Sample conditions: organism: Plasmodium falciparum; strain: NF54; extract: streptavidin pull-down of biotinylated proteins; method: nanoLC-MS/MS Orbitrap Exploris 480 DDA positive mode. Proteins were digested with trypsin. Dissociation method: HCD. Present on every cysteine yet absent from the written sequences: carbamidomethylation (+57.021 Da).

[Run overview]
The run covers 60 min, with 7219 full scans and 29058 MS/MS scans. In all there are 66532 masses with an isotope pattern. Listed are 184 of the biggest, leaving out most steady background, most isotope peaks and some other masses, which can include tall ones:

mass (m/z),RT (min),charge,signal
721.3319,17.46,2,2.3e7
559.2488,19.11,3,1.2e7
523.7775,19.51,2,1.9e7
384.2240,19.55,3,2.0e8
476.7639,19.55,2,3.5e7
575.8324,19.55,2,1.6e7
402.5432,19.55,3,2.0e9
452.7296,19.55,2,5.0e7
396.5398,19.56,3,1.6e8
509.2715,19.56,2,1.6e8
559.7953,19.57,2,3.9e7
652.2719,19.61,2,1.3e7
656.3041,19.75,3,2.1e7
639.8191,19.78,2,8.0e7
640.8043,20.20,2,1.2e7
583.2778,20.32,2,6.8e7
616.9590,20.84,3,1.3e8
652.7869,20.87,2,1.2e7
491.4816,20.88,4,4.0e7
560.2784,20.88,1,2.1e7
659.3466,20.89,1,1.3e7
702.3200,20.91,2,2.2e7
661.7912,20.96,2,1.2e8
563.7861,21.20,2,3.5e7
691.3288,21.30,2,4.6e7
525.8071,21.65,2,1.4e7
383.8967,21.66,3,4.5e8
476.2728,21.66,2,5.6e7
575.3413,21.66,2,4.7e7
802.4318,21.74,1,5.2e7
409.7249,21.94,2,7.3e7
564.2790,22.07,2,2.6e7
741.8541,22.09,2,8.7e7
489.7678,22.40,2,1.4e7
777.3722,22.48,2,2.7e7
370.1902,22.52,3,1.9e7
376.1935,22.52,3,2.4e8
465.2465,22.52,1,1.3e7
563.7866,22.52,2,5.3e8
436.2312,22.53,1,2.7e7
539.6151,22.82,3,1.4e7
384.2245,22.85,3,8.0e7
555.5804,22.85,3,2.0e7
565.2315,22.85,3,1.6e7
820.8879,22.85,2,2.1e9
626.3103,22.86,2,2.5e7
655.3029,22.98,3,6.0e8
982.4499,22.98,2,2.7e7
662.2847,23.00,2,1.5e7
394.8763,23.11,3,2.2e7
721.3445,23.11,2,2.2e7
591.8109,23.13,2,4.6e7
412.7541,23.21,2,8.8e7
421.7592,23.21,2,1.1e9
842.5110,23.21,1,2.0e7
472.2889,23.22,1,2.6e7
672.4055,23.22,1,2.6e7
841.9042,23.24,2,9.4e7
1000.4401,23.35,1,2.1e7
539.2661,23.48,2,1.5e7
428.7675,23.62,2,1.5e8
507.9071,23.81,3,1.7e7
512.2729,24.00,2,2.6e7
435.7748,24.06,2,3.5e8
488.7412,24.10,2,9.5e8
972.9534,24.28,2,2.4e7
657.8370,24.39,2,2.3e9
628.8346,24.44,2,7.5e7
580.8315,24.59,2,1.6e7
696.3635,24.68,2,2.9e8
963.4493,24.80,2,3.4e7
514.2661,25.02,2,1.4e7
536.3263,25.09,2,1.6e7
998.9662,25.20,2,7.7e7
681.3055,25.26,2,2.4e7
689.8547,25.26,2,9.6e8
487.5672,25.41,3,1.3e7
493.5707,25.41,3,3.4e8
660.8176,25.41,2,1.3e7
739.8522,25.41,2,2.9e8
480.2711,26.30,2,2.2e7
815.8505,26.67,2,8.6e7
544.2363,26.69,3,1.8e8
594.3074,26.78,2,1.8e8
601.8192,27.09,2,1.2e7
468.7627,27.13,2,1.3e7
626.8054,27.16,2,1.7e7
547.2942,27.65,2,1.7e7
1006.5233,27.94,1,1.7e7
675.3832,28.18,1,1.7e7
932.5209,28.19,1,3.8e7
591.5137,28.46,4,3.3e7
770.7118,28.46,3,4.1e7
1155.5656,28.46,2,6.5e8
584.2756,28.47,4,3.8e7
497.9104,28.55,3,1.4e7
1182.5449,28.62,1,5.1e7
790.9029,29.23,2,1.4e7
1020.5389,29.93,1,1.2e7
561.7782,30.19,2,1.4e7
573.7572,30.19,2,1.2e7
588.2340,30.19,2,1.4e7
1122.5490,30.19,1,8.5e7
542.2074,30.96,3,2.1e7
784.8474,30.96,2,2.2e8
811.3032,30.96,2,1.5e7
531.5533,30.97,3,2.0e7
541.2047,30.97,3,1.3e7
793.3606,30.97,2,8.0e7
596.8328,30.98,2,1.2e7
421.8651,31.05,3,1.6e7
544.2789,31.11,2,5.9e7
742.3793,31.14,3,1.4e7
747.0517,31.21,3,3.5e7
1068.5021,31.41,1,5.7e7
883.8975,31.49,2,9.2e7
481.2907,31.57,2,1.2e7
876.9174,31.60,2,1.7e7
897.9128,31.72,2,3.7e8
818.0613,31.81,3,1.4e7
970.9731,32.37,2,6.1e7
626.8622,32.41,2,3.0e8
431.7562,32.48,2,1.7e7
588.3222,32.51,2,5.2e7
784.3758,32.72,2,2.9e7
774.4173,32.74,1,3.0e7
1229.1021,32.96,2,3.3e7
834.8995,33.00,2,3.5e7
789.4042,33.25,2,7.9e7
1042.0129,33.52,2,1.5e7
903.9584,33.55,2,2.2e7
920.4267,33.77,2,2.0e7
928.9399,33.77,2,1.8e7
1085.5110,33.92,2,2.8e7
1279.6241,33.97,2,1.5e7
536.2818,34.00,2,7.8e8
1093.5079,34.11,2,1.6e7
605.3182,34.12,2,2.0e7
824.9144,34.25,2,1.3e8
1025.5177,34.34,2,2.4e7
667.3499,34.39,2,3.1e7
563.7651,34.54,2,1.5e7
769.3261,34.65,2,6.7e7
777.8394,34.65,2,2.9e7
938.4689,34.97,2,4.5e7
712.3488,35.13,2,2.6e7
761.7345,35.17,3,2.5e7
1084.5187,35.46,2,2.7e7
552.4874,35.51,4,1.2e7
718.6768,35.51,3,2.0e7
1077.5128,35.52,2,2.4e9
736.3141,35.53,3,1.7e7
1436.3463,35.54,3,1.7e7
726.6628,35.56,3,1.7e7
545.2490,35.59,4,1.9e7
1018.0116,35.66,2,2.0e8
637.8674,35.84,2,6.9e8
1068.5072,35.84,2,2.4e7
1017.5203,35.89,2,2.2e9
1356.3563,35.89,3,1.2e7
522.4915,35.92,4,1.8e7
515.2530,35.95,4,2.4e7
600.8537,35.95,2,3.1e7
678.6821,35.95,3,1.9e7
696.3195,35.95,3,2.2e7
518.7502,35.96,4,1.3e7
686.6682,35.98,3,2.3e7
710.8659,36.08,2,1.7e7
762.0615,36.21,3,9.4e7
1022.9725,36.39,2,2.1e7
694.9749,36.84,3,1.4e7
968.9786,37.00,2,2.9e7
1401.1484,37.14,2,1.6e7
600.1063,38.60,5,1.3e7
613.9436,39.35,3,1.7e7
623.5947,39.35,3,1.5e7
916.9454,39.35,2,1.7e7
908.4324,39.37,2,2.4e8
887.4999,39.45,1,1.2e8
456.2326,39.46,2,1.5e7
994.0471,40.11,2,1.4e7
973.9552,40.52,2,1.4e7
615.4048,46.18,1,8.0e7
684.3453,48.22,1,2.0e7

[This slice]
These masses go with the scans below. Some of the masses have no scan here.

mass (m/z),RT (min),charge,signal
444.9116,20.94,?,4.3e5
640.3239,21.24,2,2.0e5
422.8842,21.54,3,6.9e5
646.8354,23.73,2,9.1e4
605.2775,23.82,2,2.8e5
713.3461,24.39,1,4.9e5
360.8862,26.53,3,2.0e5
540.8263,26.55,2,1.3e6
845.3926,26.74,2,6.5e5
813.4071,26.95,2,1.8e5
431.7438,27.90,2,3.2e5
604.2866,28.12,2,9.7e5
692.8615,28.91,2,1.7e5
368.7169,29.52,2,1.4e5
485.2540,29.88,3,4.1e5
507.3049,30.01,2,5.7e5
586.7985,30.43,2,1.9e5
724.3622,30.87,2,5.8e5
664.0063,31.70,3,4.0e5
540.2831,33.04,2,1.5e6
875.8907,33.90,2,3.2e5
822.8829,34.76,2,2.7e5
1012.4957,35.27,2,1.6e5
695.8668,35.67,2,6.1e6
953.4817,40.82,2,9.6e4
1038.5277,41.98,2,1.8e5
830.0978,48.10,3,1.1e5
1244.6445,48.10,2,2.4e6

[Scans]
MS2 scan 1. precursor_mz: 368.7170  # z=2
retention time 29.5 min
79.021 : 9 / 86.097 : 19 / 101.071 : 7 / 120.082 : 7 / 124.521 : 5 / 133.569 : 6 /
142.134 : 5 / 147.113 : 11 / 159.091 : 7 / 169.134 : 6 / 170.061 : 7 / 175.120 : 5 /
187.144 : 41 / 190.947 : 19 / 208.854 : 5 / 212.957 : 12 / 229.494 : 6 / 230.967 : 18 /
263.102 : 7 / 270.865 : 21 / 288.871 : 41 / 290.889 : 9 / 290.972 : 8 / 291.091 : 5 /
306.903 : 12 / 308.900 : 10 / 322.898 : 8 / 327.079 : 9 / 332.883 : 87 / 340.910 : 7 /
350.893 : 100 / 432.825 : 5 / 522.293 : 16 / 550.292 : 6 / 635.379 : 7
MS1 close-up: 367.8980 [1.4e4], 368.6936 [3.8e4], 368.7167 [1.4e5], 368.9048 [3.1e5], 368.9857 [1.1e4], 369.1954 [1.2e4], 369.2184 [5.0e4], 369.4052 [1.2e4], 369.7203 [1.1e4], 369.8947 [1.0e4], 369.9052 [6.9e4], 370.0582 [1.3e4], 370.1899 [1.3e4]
Marked peaks: no assignments
Best match: unknown

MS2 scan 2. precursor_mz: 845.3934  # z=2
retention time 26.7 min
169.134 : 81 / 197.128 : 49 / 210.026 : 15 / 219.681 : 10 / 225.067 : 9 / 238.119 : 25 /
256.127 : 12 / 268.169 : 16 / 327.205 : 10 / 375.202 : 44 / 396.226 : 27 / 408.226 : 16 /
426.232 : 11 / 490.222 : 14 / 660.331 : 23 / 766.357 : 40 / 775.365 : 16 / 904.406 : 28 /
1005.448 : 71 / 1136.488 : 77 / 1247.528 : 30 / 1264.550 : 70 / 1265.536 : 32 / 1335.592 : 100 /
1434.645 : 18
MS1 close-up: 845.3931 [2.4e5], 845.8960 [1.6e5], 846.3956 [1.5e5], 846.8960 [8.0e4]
Marked peaks:
* 375.202 = y3
* 490.222 = y4
* 660.331 = y6
* 775.365 = y7
* 904.406 = y8
* 1005.448 = y9
* 1136.488 = y10
* 1264.550 = y11
* 1335.592 = y12
* 1434.645 = y13
* 766.357 = y14 2+
* 256.127 = b3
* 426.232 = b5
* 1247.528 = y11-NH3
* 238.119 = b3-H2O
* 408.226 = b5-H2O
* 169.134 = int PV-CO
* 197.128 = int PV
* 396.226 = int PVAQ
Best match: GTPVAQMTEDAVDAER (prob. 99%)

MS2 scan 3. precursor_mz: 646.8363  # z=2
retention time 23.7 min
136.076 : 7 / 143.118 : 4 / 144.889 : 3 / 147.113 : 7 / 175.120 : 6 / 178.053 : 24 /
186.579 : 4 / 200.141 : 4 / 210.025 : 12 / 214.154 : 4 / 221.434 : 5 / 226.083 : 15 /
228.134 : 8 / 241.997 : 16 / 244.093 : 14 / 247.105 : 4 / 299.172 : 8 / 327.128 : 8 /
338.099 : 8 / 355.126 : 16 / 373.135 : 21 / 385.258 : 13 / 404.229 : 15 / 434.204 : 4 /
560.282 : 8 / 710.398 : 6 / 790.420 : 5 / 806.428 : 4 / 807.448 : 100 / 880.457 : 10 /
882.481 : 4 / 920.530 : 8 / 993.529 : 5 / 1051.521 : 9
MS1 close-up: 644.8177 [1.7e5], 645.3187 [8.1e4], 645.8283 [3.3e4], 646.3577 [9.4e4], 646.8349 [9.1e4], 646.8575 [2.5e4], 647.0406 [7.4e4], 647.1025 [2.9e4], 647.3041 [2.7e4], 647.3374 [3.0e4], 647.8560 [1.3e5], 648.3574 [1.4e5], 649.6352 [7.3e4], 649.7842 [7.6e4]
Marked peaks:
* 175.120 = y1
* 385.258 = y3
* 710.398 = y6
* 807.448 = y7
* 404.229 = y7 2+
* 920.530 = y8
* 244.093 = b2
* 373.135 = b3
* 790.420 = y7-NH3
* 226.083 = b2-H2O
* 355.126 = b3-H2O
Best match: ENELPSTHPIR (prob. 99%)

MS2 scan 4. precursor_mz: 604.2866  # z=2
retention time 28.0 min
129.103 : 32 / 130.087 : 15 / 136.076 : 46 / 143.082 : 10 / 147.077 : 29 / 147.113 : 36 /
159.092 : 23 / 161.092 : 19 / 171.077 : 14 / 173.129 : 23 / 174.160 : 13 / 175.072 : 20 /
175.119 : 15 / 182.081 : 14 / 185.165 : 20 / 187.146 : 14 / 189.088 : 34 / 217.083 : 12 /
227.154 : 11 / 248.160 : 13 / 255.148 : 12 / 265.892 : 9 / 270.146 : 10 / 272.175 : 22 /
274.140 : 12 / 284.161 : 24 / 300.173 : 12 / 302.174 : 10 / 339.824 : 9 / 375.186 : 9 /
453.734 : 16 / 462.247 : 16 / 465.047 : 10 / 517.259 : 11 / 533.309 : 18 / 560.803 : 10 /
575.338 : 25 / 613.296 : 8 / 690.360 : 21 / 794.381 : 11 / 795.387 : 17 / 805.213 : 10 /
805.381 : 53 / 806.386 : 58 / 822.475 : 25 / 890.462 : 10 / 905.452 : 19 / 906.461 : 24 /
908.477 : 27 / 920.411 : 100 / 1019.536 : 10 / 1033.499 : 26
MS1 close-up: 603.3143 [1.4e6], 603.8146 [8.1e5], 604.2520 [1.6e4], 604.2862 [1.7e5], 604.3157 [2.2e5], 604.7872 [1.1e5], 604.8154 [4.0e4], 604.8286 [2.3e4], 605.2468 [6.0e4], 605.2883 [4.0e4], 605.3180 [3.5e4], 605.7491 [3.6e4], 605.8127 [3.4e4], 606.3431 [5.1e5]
Marked peaks:
* 175.119 = y1
* 462.247 = y3
* 575.338 = y4
* 690.360 = y5
* 805.381 = y6
* 920.411 = y7
* 1033.499 = y8
* 517.259 = y8 2+
* 175.072 = b2
* 270.146 = b3-H2O
* 147.077 = a2
* 159.092 = imm(W)
Best match: SSIDDDLTWR (prob. 99%)

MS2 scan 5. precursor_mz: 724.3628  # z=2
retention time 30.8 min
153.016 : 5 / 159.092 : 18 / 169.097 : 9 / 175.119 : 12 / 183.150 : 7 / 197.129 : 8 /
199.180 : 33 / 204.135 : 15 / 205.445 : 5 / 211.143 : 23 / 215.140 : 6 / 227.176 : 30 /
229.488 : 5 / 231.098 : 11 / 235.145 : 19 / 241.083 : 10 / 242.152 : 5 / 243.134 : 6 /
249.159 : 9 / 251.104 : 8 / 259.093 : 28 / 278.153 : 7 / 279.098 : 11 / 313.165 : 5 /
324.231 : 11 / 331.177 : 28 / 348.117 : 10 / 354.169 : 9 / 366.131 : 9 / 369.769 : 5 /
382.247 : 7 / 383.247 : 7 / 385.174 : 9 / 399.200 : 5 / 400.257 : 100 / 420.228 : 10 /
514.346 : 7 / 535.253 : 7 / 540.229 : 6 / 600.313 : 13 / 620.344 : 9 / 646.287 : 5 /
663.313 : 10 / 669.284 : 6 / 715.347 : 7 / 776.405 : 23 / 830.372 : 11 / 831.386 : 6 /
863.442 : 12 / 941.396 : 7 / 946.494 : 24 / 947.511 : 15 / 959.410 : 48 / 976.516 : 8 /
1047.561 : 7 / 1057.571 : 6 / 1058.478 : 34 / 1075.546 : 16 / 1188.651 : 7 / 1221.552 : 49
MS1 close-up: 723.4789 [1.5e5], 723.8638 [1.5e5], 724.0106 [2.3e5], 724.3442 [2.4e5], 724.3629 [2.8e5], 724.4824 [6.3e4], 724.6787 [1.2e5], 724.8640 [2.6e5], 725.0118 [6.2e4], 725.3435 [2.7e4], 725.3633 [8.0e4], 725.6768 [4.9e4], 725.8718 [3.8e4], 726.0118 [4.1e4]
Marked peaks:
* 175.119 = y1
* 600.313 = y4
* 715.347 = y5
* 830.372 = y6
* 959.410 = y7
* 1058.478 = y8
* 1221.552 = y9
* 227.176 = b2
* 420.228 = y3-NH3
* 941.396 = y7-H2O
* 199.180 = a2
Best match: LLYVEDDYYVR (prob. 99%)

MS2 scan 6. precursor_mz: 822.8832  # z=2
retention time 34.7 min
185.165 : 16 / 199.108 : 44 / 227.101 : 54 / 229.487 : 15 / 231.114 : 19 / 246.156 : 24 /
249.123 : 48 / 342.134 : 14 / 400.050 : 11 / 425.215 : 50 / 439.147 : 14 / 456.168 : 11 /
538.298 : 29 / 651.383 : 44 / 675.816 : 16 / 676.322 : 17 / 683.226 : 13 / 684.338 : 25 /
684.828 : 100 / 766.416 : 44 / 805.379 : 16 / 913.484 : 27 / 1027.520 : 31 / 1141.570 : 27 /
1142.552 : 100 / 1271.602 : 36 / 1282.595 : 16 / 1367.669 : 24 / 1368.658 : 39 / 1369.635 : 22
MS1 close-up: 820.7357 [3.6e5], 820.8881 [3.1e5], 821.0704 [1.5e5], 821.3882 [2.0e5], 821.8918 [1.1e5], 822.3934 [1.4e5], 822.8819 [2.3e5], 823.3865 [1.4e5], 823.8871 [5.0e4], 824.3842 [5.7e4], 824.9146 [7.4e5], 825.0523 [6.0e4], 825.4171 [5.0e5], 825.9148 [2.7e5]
Marked peaks:
* 425.215 = y3
* 538.298 = y4
* 651.383 = y5
* 766.416 = y6
* 913.484 = y7
* 1027.520 = y8
* 1142.552 = y9
* 1271.602 = y10
* 1368.658 = y11
* 684.828 = y11 2+
* 675.816 = y11-H2O 2+
* 676.322 = y11-NH3 2+
* 249.123 = a2
* 199.108 = int PE-CO
* 227.101 = int PE
Best match: EFPEN[Deamidated]NFDLIYSR (prob. 95%)

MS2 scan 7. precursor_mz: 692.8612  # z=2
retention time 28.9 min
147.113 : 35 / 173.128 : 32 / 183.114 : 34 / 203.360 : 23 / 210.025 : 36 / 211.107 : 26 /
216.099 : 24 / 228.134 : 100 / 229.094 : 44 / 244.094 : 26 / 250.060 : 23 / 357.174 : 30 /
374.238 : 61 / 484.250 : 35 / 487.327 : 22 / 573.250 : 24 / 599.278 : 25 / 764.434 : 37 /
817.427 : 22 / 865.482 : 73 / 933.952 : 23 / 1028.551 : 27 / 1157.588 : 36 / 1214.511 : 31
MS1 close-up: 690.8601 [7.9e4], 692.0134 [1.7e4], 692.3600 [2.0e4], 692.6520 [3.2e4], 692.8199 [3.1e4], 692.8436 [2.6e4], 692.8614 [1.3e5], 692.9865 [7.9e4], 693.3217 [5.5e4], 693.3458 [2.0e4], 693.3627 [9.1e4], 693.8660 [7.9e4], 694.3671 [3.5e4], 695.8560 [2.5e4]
Marked peaks:
* 147.113 = y1
* 374.238 = y3
* 487.327 = y4
* 764.434 = y6
* 865.482 = y7
* 1028.551 = y8
* 1157.588 = y9
* 228.134 = b2
* 357.174 = b3
* 211.107 = b2-NH3
* 216.099 = int TN
* 244.094 = int NE
Best match: LNEYTNYINLK (prob. 99%)

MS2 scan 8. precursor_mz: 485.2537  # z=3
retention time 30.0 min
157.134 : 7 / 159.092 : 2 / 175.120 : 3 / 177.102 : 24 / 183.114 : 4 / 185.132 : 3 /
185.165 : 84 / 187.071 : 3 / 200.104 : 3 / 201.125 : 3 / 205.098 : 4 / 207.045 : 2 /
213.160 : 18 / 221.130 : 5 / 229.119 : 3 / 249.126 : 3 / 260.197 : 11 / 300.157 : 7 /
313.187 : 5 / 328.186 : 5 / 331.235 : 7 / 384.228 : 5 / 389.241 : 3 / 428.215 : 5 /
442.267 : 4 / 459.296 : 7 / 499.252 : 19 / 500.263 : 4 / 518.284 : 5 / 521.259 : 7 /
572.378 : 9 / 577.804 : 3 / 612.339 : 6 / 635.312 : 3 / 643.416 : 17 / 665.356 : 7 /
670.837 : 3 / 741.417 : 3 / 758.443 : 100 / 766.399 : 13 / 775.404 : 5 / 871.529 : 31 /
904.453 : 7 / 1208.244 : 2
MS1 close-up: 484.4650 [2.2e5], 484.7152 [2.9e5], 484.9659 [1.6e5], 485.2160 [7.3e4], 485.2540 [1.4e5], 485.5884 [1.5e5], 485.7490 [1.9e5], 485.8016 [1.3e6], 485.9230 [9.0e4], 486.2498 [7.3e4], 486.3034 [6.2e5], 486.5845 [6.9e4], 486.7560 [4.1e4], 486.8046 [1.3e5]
Marked peaks: no assignments
Best match: unidentified

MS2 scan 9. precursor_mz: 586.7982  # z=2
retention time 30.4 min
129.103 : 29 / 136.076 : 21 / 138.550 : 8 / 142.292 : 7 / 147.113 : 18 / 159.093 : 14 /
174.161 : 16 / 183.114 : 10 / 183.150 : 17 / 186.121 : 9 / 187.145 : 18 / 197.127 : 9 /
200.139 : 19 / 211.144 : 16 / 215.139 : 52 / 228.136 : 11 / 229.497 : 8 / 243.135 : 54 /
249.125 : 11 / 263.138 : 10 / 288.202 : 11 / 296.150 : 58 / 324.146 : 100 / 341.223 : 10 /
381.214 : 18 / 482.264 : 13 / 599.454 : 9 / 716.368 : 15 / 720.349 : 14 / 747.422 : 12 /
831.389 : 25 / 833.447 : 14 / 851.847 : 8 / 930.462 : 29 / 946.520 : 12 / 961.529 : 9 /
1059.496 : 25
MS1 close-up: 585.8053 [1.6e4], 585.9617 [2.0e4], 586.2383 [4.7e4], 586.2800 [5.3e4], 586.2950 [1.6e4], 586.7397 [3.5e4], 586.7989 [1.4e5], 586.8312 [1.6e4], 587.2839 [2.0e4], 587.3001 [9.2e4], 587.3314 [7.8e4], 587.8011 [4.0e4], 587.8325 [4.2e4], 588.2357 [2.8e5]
Marked peaks:
* 147.113 = y1
* 381.214 = y3
* 482.264 = y4
* 716.368 = y6
* 831.389 = y7
* 930.462 = y8
* 1059.496 = y9
* 243.135 = b2
* 129.103 = y1-H2O
* 215.139 = a2
Best match: IEVDSFTSFK (prob. 99%)

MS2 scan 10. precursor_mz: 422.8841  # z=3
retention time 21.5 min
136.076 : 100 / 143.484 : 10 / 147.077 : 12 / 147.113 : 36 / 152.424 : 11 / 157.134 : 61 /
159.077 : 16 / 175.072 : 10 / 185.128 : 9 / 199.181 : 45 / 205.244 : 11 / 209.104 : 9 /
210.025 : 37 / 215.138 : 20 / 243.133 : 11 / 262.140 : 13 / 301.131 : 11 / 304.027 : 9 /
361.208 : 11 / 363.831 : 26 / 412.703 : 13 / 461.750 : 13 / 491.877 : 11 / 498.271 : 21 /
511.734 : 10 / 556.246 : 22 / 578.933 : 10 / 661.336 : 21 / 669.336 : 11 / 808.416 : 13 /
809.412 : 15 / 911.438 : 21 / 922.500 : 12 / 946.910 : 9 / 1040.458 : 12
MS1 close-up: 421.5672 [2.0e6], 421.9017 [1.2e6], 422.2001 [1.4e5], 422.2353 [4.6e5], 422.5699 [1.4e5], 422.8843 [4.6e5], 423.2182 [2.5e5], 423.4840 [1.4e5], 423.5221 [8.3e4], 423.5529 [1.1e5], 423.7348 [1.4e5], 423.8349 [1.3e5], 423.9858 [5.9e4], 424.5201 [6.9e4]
Marked peaks:
* 147.113 = y1
* 262.140 = y2
* 361.208 = y3
* 498.271 = y4
* 661.336 = y5
* 412.703 = y6 2+
* 911.438 = y7
* 1040.458 = y8
* 511.734 = y8-H2O 2+
* 199.181 = a2
* 215.138 = int IE-CO
* 243.133 = int IE
* 301.131 = int YH
* 136.076 = imm(Y)
Best match: LIESYYHVDK (prob. 99%)

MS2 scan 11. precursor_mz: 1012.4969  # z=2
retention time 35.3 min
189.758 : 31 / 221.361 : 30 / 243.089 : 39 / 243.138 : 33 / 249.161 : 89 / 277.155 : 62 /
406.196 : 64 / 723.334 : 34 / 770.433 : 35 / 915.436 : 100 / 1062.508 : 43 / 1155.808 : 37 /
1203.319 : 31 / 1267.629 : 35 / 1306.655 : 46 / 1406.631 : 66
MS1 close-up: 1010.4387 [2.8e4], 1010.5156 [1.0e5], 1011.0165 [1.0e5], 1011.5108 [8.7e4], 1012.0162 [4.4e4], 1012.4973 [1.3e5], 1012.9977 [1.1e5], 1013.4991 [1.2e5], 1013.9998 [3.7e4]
Marked peaks:
* 915.436 = y7
* 1062.508 = y8
* 1406.631 = y11
* 277.155 = b2
* 406.196 = b3
* 249.161 = a2
Best match: YIEIVTENFPNWQNKE (prob. 90%)

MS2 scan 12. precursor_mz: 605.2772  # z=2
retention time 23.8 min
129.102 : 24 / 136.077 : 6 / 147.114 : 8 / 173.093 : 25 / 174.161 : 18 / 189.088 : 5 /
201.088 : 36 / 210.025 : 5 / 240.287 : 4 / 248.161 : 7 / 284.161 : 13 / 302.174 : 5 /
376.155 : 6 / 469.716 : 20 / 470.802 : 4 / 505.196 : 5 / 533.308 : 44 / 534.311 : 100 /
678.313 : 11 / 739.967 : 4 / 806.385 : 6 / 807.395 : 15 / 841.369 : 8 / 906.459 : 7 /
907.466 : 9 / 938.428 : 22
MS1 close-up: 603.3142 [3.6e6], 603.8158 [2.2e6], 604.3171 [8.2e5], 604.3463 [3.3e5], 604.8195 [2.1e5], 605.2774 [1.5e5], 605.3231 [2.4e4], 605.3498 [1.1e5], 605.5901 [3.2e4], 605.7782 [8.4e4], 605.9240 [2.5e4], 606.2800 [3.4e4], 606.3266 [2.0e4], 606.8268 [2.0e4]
Marked peaks:
* 147.114 = y1
* 248.161 = y2
* 678.313 = y5
* 841.369 = y6
* 938.428 = y7
* 469.716 = y7 2+
* 201.088 = b2
* 129.102 = y1-H2O
* 173.093 = a2
* 376.155 = int PYD
* 505.196 = int PYDE
* 136.077 = imm(Y)
Best match: AEAPYDEWTK (prob. 99%)

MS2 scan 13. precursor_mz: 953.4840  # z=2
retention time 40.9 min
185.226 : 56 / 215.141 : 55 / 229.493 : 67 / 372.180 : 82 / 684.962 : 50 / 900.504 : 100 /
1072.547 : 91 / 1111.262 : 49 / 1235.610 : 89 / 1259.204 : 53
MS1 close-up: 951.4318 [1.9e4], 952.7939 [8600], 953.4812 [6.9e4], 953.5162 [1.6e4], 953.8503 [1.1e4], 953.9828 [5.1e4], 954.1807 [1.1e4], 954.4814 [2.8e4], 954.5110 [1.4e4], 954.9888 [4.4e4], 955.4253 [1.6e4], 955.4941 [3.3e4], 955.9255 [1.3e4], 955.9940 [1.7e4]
Marked peaks:
* 900.504 = y8
* 1072.547 = y10
* 1235.610 = y11
* 372.180 = b3
* 215.141 = a2
Best match: IEEWLYGDPLSIDDLK (prob. 90%)

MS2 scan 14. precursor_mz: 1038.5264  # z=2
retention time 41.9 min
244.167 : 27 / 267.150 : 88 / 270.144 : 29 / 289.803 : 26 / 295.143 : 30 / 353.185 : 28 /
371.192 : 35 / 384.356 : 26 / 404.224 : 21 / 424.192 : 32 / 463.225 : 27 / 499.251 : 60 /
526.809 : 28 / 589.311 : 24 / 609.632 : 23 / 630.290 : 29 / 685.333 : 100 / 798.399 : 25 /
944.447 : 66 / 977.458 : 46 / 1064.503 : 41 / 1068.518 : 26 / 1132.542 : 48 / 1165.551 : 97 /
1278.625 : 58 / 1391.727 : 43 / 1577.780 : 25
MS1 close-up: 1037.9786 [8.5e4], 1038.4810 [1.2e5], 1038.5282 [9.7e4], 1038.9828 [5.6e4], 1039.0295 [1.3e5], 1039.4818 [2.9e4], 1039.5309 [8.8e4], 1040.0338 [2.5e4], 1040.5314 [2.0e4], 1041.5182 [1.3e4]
Marked peaks: no assignments
Best match: unassigned

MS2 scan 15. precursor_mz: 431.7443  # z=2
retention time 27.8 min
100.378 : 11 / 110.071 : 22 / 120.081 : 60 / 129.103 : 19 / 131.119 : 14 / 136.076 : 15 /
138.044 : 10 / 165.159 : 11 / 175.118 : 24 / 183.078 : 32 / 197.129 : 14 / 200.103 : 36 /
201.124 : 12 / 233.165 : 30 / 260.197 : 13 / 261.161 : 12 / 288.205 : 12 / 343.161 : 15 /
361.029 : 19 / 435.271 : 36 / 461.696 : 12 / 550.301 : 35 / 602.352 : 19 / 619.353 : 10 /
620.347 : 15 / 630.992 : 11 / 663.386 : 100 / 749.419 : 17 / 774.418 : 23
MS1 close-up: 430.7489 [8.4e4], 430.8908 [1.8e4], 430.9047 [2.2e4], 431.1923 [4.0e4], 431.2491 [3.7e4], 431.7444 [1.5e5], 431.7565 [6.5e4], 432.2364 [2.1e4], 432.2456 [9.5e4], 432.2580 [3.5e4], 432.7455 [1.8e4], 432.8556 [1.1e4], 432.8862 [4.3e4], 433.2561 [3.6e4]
Marked peaks:
* 175.118 = y1
* 288.205 = y2
* 435.271 = y3
* 550.301 = y4
* 663.386 = y5
* 200.103 = b2
* 774.418 = y6-NH3
* 183.078 = b2-NH3
* 233.165 = int FI-CO
* 261.161 = int FI
* 120.081 = imm(F)
Best match: AQLDFIR (prob. 99%)

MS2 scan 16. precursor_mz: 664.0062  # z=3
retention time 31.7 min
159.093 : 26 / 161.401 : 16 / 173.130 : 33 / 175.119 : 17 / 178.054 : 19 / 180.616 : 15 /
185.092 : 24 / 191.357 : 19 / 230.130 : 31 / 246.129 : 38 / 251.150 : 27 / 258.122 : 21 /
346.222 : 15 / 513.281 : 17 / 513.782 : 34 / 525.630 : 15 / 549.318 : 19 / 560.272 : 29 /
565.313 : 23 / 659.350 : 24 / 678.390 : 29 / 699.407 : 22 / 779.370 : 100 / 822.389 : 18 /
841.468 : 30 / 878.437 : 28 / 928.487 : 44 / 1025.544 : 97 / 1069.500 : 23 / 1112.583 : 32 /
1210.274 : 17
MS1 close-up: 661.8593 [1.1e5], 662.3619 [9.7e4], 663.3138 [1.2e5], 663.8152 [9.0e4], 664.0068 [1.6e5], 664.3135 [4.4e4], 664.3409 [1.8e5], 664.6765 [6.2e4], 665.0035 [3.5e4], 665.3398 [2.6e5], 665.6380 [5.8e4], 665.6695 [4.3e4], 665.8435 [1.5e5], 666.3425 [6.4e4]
Marked peaks:
* 175.119 = y1
* 565.313 = y4
* 678.390 = y5
* 841.468 = y6
* 928.487 = y7
* 1025.544 = y8
* 513.281 = y8 2+
* 1112.583 = y9
* 251.150 = b2
* 549.318 = b5
* 779.370 = b7
* 878.437 = b8
* 346.222 = b3-H2O
* 185.092 = int SP
Best match: HLINADDVSPSYINLYR (prob. 99%)

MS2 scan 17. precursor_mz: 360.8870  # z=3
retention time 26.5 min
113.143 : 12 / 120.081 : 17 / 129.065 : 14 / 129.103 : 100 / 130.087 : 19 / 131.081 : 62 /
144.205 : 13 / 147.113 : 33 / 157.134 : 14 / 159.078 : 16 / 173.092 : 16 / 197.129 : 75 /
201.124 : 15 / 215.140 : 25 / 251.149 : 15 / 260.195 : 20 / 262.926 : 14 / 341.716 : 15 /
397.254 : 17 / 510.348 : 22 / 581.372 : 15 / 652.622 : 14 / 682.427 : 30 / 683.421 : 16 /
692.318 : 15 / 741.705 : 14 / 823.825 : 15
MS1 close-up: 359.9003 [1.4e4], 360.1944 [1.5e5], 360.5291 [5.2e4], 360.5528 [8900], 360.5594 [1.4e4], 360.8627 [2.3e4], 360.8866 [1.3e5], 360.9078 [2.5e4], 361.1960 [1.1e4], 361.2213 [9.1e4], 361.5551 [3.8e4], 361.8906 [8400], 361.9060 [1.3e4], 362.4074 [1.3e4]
Marked peaks:
* 147.113 = y1
* 260.195 = y2
* 397.254 = y3
* 510.348 = y4
* 581.372 = y5
* 682.427 = y6
* 341.716 = y6 2+
* 129.103 = y1-H2O
* 130.087 = y1-NH3
* 215.140 = a2
Best match: ELGVTAIHIK (prob. 99%)

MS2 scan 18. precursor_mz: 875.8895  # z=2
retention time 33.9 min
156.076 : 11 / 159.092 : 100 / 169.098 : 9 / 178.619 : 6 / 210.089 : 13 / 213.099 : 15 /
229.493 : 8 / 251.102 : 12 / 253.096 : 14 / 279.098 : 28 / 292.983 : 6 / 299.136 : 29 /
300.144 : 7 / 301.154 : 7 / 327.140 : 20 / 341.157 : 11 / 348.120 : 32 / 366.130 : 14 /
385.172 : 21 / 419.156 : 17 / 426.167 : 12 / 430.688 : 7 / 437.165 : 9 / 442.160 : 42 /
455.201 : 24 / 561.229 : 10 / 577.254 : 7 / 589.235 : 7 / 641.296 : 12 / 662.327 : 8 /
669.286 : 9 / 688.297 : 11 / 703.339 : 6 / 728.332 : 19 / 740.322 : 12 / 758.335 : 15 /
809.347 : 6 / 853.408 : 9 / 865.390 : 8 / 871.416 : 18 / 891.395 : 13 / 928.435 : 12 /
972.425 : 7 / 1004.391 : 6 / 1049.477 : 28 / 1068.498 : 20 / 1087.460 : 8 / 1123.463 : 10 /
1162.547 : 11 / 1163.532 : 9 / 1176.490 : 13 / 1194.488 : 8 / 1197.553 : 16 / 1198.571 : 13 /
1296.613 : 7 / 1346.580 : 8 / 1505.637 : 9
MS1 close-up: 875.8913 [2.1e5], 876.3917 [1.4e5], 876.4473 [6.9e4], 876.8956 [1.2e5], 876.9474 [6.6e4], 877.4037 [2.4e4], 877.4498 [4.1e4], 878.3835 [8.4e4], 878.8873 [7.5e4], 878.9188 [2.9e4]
Marked peaks:
* 156.076 = y1
* 213.099 = y2
* 341.157 = y3
* 455.201 = y4
* 641.296 = y6
* 728.332 = y7
* 891.395 = y8
* 1049.477 = y10
* 1162.547 = y11
* 442.160 = b3
* 589.235 = b4
* 299.136 = a2
* 426.167 = int YDF
Best match: YYDFLSAYSSVNQGH (prob. 99%)

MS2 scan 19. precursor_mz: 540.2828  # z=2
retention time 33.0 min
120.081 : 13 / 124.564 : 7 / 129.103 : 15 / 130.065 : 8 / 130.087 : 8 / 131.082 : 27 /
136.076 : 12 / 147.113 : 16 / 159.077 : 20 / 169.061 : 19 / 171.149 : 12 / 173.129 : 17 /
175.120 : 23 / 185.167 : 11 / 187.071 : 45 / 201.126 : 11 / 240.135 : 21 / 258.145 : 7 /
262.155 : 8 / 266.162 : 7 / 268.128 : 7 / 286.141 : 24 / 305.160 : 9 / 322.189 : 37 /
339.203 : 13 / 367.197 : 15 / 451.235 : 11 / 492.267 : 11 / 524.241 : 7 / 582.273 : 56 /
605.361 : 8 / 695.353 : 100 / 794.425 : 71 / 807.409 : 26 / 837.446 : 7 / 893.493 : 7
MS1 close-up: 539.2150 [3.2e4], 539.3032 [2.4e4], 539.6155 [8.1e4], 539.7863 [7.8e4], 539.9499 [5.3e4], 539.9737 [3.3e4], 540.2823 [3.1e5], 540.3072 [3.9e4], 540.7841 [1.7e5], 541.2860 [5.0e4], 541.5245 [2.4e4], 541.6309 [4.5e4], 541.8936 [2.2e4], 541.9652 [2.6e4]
Marked peaks:
* 175.120 = y1
* 322.189 = y2
* 451.235 = y3
* 582.273 = y4
* 695.353 = y5
* 794.425 = y6
* 893.493 = y7
* 187.071 = b2
* 286.141 = b3
* 305.160 = y2-NH3
* 169.061 = b2-H2O
* 268.128 = b3-H2O
* 367.197 = b4-H2O
* 159.077 = a2
* 258.145 = a3
* 120.081 = imm(F)
Best match: EGVVLMEFR (prob. 99%)

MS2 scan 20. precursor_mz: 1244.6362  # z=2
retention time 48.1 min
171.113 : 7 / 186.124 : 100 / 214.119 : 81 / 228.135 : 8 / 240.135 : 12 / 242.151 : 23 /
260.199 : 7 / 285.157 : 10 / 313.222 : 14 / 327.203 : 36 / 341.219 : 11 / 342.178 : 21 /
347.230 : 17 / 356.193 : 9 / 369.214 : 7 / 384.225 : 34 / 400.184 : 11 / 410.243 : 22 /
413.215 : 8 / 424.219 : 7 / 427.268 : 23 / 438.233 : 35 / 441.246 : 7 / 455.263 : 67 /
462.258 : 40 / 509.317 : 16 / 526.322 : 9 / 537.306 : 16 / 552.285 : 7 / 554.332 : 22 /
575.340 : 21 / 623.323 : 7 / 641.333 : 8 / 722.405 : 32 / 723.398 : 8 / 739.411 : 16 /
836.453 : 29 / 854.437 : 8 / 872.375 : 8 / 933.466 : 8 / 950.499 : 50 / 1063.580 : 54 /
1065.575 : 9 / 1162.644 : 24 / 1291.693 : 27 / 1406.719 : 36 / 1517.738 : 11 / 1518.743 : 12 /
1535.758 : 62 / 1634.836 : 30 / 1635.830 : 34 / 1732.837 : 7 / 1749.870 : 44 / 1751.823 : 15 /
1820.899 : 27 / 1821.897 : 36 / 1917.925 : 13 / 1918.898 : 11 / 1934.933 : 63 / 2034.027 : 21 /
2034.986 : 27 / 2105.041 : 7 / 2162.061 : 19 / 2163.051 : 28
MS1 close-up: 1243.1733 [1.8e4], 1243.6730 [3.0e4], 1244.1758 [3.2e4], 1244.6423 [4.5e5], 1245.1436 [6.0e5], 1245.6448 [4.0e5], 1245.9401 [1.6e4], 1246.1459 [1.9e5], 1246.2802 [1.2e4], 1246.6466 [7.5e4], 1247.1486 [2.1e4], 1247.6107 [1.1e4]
Marked peaks:
* 260.199 = y2
* 347.230 = y3
* 462.258 = y4
* 575.340 = y5
* 722.405 = y6
* 836.453 = y7
* 950.499 = y8
* 1063.580 = y9
* 1162.644 = y10
* 1291.693 = y11
* 1406.719 = y12
* 1535.758 = y13
* 1634.836 = y14
* 1749.870 = y15
* 1820.899 = y16
* 1934.933 = y17
* 2034.027 = y18
* 2105.041 = y19
* 2162.061 = y20
* 214.119 = b2
* 327.203 = b3
* 384.225 = b4
* 455.263 = b5
* 554.332 = b6
* 739.411 = b8
* 854.437 = b9
* 933.466 = y8-NH3
* 1517.738 = y13-H2O
* 1518.743 = y13-NH3
* 1732.837 = y15-NH3
* 1917.925 = y17-NH3
* 438.233 = b5-NH3
* 537.306 = b6-NH3
* 186.124 = a2
* 427.268 = a5
* 171.113 = int LG
* 228.135 = int LN
* 242.151 = int LGA
* 285.157 = int AVN
* 341.219 = int VLGA
* 342.178 = int LNN
* 356.193 = int AVNA
* 400.184 = int VNAD
* 441.246 = int VLNN
* 1635.830 = y14 13C
* 1821.897 = y16 13C
* 2163.051 = y20 13C
Best match: NVLGAVNADVEDEVLNNFIDSLK (prob. 99%)

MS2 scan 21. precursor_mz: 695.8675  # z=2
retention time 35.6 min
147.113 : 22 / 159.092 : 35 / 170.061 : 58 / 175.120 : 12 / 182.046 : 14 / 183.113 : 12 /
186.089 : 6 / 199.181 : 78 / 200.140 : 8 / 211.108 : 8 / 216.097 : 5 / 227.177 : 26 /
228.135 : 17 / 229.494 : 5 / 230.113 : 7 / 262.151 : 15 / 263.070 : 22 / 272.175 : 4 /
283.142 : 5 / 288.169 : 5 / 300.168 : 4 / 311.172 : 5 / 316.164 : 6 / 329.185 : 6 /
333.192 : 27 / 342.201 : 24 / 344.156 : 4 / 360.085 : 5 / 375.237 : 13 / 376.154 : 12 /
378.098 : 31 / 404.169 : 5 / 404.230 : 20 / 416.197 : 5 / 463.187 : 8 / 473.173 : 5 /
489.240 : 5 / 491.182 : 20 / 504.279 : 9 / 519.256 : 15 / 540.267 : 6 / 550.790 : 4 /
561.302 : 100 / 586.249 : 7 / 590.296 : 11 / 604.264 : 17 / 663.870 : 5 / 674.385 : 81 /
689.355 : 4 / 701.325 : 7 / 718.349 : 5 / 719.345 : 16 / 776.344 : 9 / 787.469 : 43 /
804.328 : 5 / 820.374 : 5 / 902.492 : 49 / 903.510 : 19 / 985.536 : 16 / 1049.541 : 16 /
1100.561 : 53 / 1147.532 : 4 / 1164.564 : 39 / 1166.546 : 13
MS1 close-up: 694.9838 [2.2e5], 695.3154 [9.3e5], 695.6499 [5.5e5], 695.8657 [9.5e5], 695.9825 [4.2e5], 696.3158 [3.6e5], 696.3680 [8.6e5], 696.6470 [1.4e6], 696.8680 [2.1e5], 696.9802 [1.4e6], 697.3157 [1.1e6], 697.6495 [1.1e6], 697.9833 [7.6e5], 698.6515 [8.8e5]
Marked peaks:
* 175.120 = y1
* 262.151 = y2
* 375.237 = y3
* 504.279 = y4
* 561.302 = y5
* 674.385 = y6
* 787.469 = y7
* 902.492 = y8
* 1049.541 = y9
* 1164.564 = y10
* 227.177 = b2
* 342.201 = b3
* 489.240 = b4
* 604.264 = b5
* 329.185 = y6-NH3 2+
* 985.536 = y9-CH4SO
* 1100.561 = y10-CH4SO
* 1147.532 = y10-NH3
* 540.267 = b5-CH4SO
* 586.249 = b5-H2O
* 199.181 = a2
* 663.870 = p-CH4SO 2+
* 263.070 = int DM[Oxidation]
* 376.154 = int LDM[Oxidation]
* 378.098 = int DM[Oxidation]D
* 491.182 = int LDM[Oxidation]D
Best match: LLDM[Oxidation]DLLGEISR (prob. 99%)

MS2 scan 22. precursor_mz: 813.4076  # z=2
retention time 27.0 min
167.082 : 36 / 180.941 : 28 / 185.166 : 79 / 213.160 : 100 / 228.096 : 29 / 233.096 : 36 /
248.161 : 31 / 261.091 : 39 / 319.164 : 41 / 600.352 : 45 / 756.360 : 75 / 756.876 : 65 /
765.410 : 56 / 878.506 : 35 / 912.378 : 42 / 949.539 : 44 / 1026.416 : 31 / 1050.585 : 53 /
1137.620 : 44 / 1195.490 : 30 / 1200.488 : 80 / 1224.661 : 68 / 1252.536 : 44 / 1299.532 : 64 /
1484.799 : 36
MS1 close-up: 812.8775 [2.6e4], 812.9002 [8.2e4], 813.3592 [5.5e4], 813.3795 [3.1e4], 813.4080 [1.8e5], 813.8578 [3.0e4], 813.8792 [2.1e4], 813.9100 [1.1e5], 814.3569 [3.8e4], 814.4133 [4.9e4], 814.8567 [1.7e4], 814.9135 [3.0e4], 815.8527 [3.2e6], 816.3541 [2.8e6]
Marked peaks:
* 248.161 = y2
* 765.410 = y7
* 878.506 = y8
* 949.539 = y9
* 1050.585 = y10
* 1137.620 = y11
* 1224.661 = y12
Best match: AGDGTSSTALMTATITK (prob. 90%)

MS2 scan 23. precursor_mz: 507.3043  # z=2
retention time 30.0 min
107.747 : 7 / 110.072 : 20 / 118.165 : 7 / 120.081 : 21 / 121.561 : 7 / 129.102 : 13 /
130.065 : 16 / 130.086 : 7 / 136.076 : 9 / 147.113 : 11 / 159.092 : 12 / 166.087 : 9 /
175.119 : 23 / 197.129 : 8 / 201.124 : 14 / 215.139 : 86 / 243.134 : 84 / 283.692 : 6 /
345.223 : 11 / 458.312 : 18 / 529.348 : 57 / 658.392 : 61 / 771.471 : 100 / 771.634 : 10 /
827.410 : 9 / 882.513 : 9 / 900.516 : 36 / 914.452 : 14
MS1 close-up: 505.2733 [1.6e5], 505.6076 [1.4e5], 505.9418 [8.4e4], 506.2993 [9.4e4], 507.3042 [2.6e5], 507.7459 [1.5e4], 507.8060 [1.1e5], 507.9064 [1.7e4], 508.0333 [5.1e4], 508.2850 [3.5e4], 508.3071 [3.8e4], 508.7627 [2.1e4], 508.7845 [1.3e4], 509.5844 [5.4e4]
Marked peaks:
* 175.119 = y1
* 529.348 = y4
* 658.392 = y5
* 771.471 = y6
* 900.516 = y7
* 243.134 = b2
* 882.513 = y7-H2O
* 215.139 = a2
Best match: IELELQLR (prob. 70%); alternatively LELIQELR (prob. 20%); alternatively LEIVEAAIR (prob. 5%)
Different peptides fit this precursor.

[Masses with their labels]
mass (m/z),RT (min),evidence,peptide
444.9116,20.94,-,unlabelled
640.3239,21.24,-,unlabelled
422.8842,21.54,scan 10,LIESYYHVDK
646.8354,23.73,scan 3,ENELPSTHPIR
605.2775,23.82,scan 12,AEAPYDEWTK
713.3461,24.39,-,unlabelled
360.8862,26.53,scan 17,ELGVTAIHIK
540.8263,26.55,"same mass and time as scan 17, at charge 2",ELGVTAIHIK
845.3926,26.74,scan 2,GTPVAQMTEDAVDAER
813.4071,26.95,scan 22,AGDGTSSTALMTATITK
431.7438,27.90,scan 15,AQLDFIR
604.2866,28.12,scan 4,SSIDDDLTWR
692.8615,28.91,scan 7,LNEYTNYINLK
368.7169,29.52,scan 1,unlabelled
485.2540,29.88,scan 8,unlabelled
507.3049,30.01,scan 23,IELELQLR (uncertain)
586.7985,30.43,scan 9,IEVDSFTSFK
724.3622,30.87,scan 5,LLYVEDDYYVR
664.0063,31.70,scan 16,HLINADDVSPSYINLYR
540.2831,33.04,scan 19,EGVVLMEFR
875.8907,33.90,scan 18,YYDFLSAYSSVNQGH
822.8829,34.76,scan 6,EFPEN[Deamidated]NFDLIYSR
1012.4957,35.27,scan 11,YIEIVTENFPNWQNKE
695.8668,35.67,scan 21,LLDM[Oxidation]DLLGEISR
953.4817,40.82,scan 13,IEEWLYGDPLSIDDLK
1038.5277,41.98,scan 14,unlabelled
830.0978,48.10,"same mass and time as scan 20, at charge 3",NVLGAVNADVEDEVLNNFIDSLK
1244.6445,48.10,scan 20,NVLGAVNADVEDEVLNNFIDSLK